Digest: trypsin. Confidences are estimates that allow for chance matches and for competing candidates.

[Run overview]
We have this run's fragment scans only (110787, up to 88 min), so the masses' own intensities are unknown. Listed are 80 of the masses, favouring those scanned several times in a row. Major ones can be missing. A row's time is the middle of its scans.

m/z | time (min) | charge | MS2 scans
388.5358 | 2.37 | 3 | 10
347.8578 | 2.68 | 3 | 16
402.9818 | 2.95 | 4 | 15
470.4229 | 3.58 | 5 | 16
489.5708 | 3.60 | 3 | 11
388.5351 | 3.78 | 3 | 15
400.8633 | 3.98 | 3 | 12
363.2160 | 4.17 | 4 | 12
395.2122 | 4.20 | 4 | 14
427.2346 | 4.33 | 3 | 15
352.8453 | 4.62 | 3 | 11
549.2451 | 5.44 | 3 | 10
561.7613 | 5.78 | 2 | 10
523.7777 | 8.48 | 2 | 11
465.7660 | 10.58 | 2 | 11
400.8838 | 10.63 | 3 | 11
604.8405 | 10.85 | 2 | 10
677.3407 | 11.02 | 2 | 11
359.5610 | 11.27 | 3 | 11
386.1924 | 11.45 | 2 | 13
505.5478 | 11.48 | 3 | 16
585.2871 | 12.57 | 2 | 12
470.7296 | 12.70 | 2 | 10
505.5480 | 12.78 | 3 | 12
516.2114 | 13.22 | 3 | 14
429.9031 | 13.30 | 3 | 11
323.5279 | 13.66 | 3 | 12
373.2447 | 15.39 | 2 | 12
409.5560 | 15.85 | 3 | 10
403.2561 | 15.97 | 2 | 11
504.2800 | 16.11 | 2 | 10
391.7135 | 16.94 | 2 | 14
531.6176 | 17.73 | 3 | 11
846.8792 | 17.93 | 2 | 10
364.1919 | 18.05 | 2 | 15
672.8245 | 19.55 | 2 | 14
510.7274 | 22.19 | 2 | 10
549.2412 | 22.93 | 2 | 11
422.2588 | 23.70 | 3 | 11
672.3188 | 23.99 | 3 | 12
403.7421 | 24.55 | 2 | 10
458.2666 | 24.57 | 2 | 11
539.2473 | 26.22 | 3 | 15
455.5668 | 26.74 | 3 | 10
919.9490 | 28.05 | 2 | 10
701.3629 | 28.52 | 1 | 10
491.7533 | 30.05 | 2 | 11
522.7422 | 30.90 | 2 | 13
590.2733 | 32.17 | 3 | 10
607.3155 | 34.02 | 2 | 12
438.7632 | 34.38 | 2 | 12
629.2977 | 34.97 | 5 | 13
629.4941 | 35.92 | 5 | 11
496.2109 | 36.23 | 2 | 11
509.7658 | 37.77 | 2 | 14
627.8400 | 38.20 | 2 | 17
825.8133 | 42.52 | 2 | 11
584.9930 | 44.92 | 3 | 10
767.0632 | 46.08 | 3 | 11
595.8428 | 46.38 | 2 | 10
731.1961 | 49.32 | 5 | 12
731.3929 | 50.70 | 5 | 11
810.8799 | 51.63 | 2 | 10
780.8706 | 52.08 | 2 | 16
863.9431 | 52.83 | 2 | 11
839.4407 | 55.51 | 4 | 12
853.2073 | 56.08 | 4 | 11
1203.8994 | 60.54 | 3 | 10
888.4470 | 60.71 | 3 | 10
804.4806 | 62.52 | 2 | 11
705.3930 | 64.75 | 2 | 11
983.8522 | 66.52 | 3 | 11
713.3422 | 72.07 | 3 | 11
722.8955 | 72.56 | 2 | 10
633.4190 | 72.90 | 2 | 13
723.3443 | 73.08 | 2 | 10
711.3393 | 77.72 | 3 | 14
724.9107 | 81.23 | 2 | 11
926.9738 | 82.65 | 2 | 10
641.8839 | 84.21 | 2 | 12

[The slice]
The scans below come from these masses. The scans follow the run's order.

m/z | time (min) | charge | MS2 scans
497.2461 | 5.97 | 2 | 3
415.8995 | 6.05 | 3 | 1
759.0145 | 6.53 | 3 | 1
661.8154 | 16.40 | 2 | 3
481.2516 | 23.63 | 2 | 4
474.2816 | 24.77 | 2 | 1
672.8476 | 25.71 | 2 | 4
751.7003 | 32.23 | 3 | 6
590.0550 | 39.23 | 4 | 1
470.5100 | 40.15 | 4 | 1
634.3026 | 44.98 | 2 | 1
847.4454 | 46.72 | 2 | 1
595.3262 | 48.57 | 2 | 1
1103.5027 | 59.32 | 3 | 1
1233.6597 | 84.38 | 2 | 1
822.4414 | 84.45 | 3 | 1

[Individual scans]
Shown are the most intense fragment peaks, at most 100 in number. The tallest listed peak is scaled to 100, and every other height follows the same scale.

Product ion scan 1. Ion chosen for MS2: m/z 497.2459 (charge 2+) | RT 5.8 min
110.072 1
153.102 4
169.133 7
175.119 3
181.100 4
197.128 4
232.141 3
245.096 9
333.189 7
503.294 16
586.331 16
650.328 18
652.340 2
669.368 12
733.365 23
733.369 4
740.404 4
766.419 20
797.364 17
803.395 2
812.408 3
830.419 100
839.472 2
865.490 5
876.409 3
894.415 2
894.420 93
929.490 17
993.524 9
Ranked matches:
1. VPM(+15.99)M(+15.99)GITGR [secure]
What each peak is: 175.119 [y1] | 232.141 [y2] | 333.189 [y3] | 503.294 [y5] | 650.328 [y6] | 797.364 [y7] | 894.415 [y8] | 197.128 [b2] | 586.331 [y6-CH4SO] | 733.365 [y7-CH4SO] | 830.419 [y8-CH4SO] | 876.409 [y8-H2O] | 169.133 [a2]

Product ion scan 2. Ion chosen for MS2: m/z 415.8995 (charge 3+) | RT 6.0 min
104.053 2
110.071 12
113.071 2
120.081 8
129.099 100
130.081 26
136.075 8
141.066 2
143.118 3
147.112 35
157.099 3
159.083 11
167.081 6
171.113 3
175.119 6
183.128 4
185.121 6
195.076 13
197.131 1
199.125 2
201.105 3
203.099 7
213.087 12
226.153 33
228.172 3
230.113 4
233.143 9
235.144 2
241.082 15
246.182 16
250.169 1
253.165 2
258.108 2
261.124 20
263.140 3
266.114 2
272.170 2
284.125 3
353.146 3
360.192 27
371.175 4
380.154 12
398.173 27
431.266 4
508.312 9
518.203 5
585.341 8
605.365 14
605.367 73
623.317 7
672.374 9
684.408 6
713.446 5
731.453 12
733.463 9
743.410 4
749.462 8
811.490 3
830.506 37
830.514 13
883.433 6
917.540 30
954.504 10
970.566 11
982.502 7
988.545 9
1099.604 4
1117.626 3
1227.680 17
Ranked matches:
1. QEASPKPYVVK [secure]
What each peak is: 147.112 [y1] | 246.182 [y2] | 508.312 [y4] | 605.365 [y5] | 733.463 [y6] | 830.514 [y7] | 917.540 [y8] | 1117.626 [y10] | 258.108 [b2] | 228.172 [y2-H2O] | 970.566 [y9-H2O] | 1099.604 [y10-H2O] | 241.082 [b2-NH3] | 623.317 [b6-H2O] | 883.433 [b8-H2O] | 982.502 [b9-H2O] | 230.113 [a2] | 360.192 [internal PYV] | 585.341 [internal PKPYV] | 684.408 [internal PKPYVV] | 136.075 [imm Y]

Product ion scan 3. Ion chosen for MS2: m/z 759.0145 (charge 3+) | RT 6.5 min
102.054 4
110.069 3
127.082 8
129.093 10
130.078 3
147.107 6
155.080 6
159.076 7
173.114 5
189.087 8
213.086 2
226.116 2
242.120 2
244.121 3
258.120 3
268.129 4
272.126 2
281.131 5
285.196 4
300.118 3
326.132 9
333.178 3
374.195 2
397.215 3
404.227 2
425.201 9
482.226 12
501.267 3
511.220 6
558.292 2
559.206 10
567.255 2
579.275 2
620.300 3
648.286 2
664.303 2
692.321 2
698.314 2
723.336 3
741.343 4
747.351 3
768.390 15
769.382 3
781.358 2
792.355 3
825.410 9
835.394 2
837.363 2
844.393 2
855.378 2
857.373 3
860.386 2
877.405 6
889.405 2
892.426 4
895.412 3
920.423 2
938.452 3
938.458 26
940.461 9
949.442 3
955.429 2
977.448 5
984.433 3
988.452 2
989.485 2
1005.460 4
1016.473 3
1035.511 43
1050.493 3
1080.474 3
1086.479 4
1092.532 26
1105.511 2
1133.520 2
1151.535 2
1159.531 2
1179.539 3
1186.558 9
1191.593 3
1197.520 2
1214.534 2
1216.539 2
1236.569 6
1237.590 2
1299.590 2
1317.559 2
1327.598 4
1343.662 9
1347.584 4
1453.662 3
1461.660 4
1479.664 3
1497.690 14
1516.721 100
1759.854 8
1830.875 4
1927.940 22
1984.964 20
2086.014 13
Ranked matches: unassigned

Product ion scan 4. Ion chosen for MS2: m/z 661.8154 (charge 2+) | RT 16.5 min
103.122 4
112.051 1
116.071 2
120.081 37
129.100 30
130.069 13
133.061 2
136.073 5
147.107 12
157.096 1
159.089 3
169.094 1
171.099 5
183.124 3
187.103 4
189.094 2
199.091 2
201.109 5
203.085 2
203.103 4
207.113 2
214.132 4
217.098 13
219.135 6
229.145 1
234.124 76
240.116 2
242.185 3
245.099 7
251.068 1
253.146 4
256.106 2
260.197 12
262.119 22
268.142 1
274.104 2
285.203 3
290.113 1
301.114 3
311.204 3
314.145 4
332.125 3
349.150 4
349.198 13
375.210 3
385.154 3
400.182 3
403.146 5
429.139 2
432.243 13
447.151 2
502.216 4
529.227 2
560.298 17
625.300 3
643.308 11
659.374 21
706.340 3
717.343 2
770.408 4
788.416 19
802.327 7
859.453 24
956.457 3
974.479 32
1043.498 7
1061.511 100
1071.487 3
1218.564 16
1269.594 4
Ranked matches:
1. NFSDAEVQGDIK [secure]
What each peak is: 260.197 [y2] | 432.243 [y4] | 659.374 [y6] | 788.416 [y7] | 859.453 [y8] | 974.479 [y9] | 1061.511 [y10] | 262.119 [b2] | 349.150 [b3] | 242.185 [y2-H2O] | 770.408 [y7-H2O] | 1043.498 [y10-H2O] | 332.125 [b3-NH3] | 447.151 [b4-NH3] | 234.124 [a2] | 274.104 [internal SDA] | 301.114 [internal QGD] | 400.182 [internal VQGD] | 403.146 [internal SDAE] | 120.081 [imm F]

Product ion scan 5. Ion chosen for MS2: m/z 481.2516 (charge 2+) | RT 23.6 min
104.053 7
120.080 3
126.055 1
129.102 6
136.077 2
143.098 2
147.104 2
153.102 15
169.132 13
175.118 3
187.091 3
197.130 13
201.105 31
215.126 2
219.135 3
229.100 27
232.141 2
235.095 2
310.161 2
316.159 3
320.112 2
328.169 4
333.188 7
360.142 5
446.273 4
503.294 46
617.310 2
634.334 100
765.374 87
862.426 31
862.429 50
Relative to scan 1, this peptide measures about 31.99 Da lighter. Shared peaks include scan 1's b2, y1, y2, y3 and y5. Moved by the same mass: that scan's y7 to 765.374, y8 to 862.429.
Ranked matches:
1. VPMMGITGR [secure]
What each peak is: 175.118 [y1] | 232.141 [y2] | 333.188 [y3] | 446.273 [y4] | 503.294 [y5] | 634.334 [y6] | 765.374 [y7] | 862.429 [y8] | 197.130 [b2] | 328.169 [b3] | 316.159 [y3-NH3] | 215.126 [y4-NH3²⁺] | 617.310 [y6-NH3] | 310.161 [b3-H2O] | 169.132 [a2] | 201.105 [internal PM-CO] | 229.100 [internal PM] | 320.112 [internal MMG] | 360.142 [internal PMM] | 104.053 [imm M]

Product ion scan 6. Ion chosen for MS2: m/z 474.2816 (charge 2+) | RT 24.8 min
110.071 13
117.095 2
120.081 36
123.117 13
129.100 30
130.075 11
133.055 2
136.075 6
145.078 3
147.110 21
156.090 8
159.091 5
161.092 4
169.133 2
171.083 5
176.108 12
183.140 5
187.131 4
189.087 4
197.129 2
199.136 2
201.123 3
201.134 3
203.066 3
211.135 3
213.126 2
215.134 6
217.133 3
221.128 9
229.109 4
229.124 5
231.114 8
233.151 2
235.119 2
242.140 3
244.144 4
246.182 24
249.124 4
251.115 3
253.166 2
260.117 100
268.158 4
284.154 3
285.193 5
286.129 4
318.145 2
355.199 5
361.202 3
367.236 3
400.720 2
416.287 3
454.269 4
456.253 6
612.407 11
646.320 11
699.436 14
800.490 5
Ranked matches:
1. FTSPVAVVK [secure]
What each peak is: 147.110 [y1] | 246.182 [y2] | 416.287 [y4] | 612.407 [y6] | 699.436 [y7] | 800.490 [y8] | 249.124 [b2] | 231.114 [b2-H2O] | 318.145 [b3-H2O] | 221.128 [a2] | 355.199 [internal SPVA] | 367.236 [internal PVAV] | 120.081 [imm F]

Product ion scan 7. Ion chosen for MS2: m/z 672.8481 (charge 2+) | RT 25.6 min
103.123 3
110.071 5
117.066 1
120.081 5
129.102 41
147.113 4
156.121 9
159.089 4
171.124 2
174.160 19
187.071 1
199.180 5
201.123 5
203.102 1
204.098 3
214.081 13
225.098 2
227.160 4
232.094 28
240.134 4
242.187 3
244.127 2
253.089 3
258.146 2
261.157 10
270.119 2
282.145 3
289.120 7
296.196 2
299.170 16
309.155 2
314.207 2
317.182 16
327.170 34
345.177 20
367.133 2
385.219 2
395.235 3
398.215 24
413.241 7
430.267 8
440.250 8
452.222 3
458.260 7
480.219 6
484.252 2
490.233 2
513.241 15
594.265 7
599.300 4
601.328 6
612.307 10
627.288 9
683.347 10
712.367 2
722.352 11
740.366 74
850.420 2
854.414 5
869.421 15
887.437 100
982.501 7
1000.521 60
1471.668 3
Ranked matches:
1. SGSILFGAVDHNK [secure]
What each peak is: 147.113 [y1] | 261.157 [y2] | 398.215 [y3] | 513.241 [y4] | 612.307 [y5] | 683.347 [y6] | 740.366 [y7] | 887.437 [y8] | 1000.521 [y9] | 232.094 [b3] | 345.177 [b4] | 458.260 [b5] | 129.102 [y1-H2O] | 244.127 [y2-NH3] | 722.352 [y7-H2O] | 869.421 [y8-H2O] | 214.081 [b3-H2O] | 327.170 [b4-H2O] | 440.250 [b5-H2O] | 117.066 [a2] | 204.098 [a3] | 317.182 [a4] | 430.267 [a5] | 201.123 [internal SI] | 240.134 [internal GSI-H2O] | 258.146 [internal GSI] | 296.196 [internal SIL-H2O] | 314.207 [internal SIL] | 367.133 [internal DHN] | 110.071 [imm H] | 120.081 [imm F]

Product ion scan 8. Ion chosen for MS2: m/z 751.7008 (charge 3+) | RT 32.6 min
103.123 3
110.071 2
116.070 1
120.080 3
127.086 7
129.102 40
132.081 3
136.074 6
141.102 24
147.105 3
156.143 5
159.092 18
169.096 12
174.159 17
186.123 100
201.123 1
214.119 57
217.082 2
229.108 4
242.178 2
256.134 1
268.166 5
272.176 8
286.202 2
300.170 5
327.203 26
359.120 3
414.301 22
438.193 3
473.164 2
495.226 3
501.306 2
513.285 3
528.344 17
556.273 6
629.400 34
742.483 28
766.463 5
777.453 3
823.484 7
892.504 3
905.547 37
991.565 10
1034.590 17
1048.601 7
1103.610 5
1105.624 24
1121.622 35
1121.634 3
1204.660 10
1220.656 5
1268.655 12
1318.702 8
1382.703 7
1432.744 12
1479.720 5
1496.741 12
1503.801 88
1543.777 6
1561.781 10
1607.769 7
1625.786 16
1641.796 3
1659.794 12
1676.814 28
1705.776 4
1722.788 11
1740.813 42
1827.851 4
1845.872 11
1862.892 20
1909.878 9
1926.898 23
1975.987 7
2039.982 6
Ranked matches:
1. NVLWDENNM(+15.99)SEYLTNPK(+42.05)K [probable]
What each peak is: 629.400 [y5] | 742.483 [y6] | 905.547 [y7] | 1034.590 [y8] | 1121.622 [y9] | 1268.655 [y10] | 1382.703 [y11] | 1496.741 [y12] | 1625.786 [y13] | 1740.813 [y14] | 1926.898 [y15] | 2039.982 [y16] | 214.119 [b2] | 327.203 [b3] | 513.285 [b4] | 129.102 [y1-H2O] | 1103.610 [y9-H2O] | 1204.660 [y10-CH4SO] | 1318.702 [y11-CH4SO] | 1432.744 [y12-CH4SO] | 1479.720 [y12-NH3] | 1561.781 [y13-CH4SO] | 1607.769 [y13-H2O] | 1676.814 [y14-CH4SO] | 1722.788 [y14-H2O] | 1862.892 [y15-CH4SO] | 1909.878 [y15-NH3] | 1975.987 [y16-CH4SO] | 186.123 [a2] | 217.082 [internal SE] | 272.176 [internal LW-CO] | 300.170 [internal LW] | 359.120 [internal DEN] | 473.164 [internal DENN] | 136.074 [imm Y] | 159.092 [imm W]

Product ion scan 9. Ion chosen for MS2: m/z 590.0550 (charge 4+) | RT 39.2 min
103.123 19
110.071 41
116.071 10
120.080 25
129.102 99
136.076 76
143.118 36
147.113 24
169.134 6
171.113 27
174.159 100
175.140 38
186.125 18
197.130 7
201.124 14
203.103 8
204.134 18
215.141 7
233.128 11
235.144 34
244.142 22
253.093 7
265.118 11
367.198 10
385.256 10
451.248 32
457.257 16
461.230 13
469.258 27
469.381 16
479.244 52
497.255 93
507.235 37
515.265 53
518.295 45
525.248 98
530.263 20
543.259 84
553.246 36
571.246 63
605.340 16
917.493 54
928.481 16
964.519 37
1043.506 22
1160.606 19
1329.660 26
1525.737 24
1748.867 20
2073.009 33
Ranked matches:
1. VAINNAHTELIHDAVLDYYGK picked at isotope +1 [probable]
What each peak is: 147.113 [y1] | 204.134 [y2] | 367.198 [y3] | 530.263 [y4] | 928.481 [y8] | 1043.506 [y9] | 2073.009 [y18] | 171.113 [b2] | 129.102 [y1-H2O] | 186.125 [y2-H2O] | 143.118 [a2] | 110.071 [imm H] | 136.076 [imm Y]

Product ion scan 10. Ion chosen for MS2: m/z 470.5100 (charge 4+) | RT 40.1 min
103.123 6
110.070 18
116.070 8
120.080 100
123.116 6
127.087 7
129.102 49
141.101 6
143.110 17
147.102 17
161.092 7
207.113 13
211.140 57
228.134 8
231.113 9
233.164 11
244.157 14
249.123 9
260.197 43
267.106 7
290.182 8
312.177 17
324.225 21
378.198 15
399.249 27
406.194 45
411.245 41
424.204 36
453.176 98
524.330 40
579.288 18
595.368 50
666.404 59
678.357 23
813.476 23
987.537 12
Ranked matches:
1. NVEHVVITSSFAAIVHR [secure]
What each peak is: 312.177 [y2] | 411.245 [y3] | 524.330 [y4] | 595.368 [y5] | 666.404 [y6] | 813.476 [y7] | 987.537 [y9] | 579.288 [b5] | 678.357 [b6] | 110.070 [imm H] | 120.080 [imm F]

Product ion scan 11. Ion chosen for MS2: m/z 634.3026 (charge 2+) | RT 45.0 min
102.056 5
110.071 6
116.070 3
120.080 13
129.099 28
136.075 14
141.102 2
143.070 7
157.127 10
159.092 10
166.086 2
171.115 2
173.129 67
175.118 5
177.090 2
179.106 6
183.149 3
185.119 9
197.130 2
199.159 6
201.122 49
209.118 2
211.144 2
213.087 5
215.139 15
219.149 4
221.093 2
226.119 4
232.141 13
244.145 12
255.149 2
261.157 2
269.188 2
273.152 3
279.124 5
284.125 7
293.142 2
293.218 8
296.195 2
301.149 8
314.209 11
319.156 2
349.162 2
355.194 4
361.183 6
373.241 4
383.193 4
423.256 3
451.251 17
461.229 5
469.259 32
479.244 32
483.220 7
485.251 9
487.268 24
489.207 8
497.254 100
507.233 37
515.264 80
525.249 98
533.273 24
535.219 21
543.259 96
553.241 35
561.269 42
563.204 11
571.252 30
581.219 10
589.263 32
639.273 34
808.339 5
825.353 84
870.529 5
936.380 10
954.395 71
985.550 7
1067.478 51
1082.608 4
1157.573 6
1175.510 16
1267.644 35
Ranked matches:
1. SLLEWDYEGR [secure]
What each peak is: 175.118 [y1] | 232.141 [y2] | 361.183 [y3] | 639.273 [y5] | 825.353 [y6] | 954.395 [y7] | 1067.478 [y8] | 201.122 [b2] | 314.209 [b3] | 936.380 [y7-H2O] | 296.195 [b3-H2O] | 173.129 [a2] | 102.056 [imm E] | 136.075 [imm Y] | 159.092 [imm W]

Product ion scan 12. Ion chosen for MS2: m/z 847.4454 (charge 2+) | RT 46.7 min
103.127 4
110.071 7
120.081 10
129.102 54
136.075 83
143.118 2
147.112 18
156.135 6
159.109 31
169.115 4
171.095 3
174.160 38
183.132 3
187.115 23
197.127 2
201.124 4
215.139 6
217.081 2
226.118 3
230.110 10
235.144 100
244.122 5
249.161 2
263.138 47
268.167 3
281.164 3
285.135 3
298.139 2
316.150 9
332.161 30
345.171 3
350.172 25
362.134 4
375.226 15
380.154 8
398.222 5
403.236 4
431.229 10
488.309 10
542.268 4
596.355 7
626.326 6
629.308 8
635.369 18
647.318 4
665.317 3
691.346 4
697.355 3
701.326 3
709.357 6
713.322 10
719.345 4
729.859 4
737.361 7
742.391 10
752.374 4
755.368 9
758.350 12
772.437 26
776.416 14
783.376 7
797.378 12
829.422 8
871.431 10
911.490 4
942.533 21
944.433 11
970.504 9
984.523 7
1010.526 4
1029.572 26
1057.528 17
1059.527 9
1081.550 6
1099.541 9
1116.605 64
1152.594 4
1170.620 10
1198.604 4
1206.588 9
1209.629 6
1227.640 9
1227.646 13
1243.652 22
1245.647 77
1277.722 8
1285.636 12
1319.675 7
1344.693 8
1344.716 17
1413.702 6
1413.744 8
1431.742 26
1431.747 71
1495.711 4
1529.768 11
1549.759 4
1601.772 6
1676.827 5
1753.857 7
Ranked matches:
1. YVSVESSGLHFILDK [secure]
What each peak is: 147.112 [y1] | 375.226 [y3] | 488.309 [y4] | 635.369 [y5] | 772.437 [y6] | 942.533 [y8] | 1029.572 [y9] | 1116.605 [y10] | 1245.647 [y11] | 1344.716 [y12] | 1431.747 [y13] | 263.138 [b2] | 350.172 [b3] | 665.317 [b6] | 1059.527 [b10] | 1206.588 [b11] | 1319.675 [b12] | 129.102 [y1-H2O] | 1227.640 [y11-H2O] | 1413.744 [y13-H2O] | 332.161 [b3-H2O] | 431.229 [b4-H2O] | 1529.768 [b14-H2O] | 235.144 [a2] | 217.081 [internal ES] | 285.135 [internal HF] | 298.139 [internal SVE-H2O] | 316.150 [internal SVE] | 398.222 [internal LHF] | 110.071 [imm H] | 120.081 [imm F] | 136.075 [imm Y]

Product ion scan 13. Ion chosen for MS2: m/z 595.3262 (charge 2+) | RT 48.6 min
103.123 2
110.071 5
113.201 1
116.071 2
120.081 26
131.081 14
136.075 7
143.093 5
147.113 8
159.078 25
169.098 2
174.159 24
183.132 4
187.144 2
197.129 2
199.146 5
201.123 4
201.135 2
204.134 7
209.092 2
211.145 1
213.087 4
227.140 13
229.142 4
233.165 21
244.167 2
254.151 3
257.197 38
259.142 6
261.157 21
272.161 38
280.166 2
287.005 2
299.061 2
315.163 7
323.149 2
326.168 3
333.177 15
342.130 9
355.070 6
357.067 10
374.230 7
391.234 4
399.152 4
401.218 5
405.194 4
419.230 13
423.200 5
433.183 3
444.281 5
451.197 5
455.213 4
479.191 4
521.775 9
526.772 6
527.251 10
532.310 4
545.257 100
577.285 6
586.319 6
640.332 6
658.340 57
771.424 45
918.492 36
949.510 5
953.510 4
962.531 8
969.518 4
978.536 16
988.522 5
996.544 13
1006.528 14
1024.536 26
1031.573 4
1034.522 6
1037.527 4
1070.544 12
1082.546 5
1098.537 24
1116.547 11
Ranked matches:
1. SALFILPDEGK [secure]
What each peak is: 147.113 [y1] | 204.134 [y2] | 333.177 [y3] | 545.257 [y5] | 658.340 [y6] | 771.424 [y7] | 918.492 [y8] | 1031.573 [y9] | 159.078 [b2] | 272.161 [b3] | 419.230 [b4] | 532.310 [b5] | 315.163 [y3-H2O] | 527.251 [y5-H2O] | 640.332 [y6-H2O] | 254.151 [b3-H2O] | 401.218 [b4-H2O] | 131.081 [a2] | 244.167 [a3] | 391.234 [a4] | 586.319 [prec-H2O²⁺] | 211.145 [internal LP] | 213.087 [internal PD] | 326.168 [internal LPD] | 342.130 [internal PDE] | 399.152 [internal PDEG] | 455.213 [internal LPDE] | 120.081 [imm F]

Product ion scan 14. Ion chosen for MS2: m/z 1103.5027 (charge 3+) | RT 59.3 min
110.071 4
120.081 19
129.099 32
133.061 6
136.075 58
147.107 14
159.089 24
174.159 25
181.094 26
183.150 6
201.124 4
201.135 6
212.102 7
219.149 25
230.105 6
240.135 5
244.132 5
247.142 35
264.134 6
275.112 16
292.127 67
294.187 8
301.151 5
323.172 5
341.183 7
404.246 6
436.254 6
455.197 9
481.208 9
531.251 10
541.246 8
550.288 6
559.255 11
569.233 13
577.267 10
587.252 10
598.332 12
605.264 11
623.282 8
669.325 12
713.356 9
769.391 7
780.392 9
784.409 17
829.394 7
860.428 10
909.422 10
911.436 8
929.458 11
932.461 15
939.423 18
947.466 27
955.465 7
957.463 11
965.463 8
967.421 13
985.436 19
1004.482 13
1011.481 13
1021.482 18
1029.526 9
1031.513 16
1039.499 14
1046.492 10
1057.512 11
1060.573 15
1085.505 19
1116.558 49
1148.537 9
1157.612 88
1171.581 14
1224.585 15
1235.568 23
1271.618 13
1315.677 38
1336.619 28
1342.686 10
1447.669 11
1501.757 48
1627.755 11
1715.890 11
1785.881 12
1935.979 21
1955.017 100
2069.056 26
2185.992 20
Ranked matches: unknown

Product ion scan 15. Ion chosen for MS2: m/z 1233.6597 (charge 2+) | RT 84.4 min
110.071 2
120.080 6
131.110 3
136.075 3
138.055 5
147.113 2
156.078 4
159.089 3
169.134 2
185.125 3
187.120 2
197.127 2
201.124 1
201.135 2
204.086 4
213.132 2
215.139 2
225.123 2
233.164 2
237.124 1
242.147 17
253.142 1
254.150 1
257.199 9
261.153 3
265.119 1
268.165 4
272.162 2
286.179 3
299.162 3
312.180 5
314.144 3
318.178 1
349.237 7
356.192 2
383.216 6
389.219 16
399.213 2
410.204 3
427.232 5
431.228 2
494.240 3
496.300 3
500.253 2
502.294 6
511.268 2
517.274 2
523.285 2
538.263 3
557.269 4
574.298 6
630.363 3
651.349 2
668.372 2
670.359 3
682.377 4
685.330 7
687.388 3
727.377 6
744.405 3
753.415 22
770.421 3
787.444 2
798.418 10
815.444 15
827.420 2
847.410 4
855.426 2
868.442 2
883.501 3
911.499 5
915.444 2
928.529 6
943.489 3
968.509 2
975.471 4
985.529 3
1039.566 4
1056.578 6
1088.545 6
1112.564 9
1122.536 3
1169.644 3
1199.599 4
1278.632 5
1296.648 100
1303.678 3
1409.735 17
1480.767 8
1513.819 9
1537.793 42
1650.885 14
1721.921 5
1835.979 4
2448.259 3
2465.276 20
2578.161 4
Ranked matches:
1. LQFLQNAIGAIPSPFDAWLAHR picked at isotope +1 [secure]
What each peak is: 312.180 [y2] | 383.216 [y3] | 496.300 [y4] | 682.377 [y5] | 753.415 [y6] | 868.442 [y7] | 1112.564 [y9] | 1199.599 [y10] | 1296.648 [y11] | 1409.735 [y12] | 1480.767 [y13] | 1537.793 [y14] | 1650.885 [y15] | 1721.921 [y16] | 1835.979 [y17] | 242.147 [b2] | 389.219 [b3] | 630.363 [b5] | 744.405 [b6] | 815.444 [b7] | 928.529 [b8] | 1056.578 [b10] | 1278.632 [y11-H2O] | 225.123 [b2-NH3] | 727.377 [b6-NH3] | 798.418 [b7-NH3] | 911.499 [b8-NH3] | 968.509 [b9-NH3] | 1039.566 [b10-NH3] | 787.444 [a7] | 314.144 [internal QNA] | 356.192 [internal LQN] | 427.232 [internal LQNA] | 517.274 [internal QFLQ] | 110.071 [imm H] | 120.080 [imm F] | 159.089 [imm W]

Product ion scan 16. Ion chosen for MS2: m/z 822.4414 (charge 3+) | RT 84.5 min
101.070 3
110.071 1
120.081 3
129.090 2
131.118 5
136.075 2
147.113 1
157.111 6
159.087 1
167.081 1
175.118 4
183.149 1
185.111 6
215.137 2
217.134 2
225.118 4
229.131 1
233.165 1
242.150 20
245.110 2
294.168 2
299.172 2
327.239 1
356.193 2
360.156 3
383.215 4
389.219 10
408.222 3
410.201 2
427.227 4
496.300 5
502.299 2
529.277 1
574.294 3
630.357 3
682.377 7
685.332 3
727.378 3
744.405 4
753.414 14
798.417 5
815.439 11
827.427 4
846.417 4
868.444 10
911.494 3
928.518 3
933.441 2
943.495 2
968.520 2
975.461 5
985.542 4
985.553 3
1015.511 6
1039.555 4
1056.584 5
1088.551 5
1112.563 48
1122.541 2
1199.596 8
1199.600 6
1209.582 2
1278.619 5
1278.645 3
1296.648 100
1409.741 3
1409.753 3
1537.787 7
Ranked matches:
1. LQFLQNAIGAIPSPFDAWLAHR [secure]
What each peak is: 175.118 [y1] | 383.215 [y3] | 496.300 [y4] | 682.377 [y5] | 753.414 [y6] | 868.444 [y7] | 1015.511 [y8] | 1112.563 [y9] | 1199.596 [y10] | 1296.648 [y11] | 1409.741 [y12] | 1537.787 [y14] | 242.150 [b2] | 389.219 [b3] | 502.299 [b4] | 630.357 [b5] | 744.405 [b6] | 815.439 [b7] | 928.518 [b8] | 985.542 [b9] | 1056.584 [b10] | 294.168 [y2-H2O] | 1278.645 [y11-H2O] | 727.378 [b6-NH3] | 798.417 [b7-NH3] | 911.494 [b8-NH3] | 968.520 [b9-NH3] | 1039.555 [b10-NH3] | 299.172 [internal NAI] | 356.193 [internal LQN] | 360.156 [internal PFD] | 427.227 [internal LQNA] | 101.070 [imm Q] | 110.071 [imm H] | 120.081 [imm F]

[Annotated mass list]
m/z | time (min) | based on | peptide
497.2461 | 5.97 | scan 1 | VPM(+15.99)M(+15.99)GITGR
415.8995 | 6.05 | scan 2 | QEASPKPYVVK
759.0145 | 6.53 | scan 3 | unknown
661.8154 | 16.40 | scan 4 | NFSDAEVQGDIK
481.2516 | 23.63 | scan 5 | VPMMGITGR
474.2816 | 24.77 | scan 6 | FTSPVAVVK
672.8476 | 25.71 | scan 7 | SGSILFGAVDHNK
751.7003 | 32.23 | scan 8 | NVLWDENNM(+15.99)SEYLTNPK(+42.05)K
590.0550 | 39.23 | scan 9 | VAINNAHTELIHDAVLDYYGK picked at isotope +1
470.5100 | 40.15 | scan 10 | NVEHVVITSSFAAIVHR
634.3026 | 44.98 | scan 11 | SLLEWDYEGR
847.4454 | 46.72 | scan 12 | YVSVESSGLHFILDK
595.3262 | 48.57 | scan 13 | SALFILPDEGK
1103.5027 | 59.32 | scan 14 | unknown
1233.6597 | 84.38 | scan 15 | LQFLQNAIGAIPSPFDAWLAHR picked at isotope +1
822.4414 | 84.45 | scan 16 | LQFLQNAIGAIPSPFDAWLAHR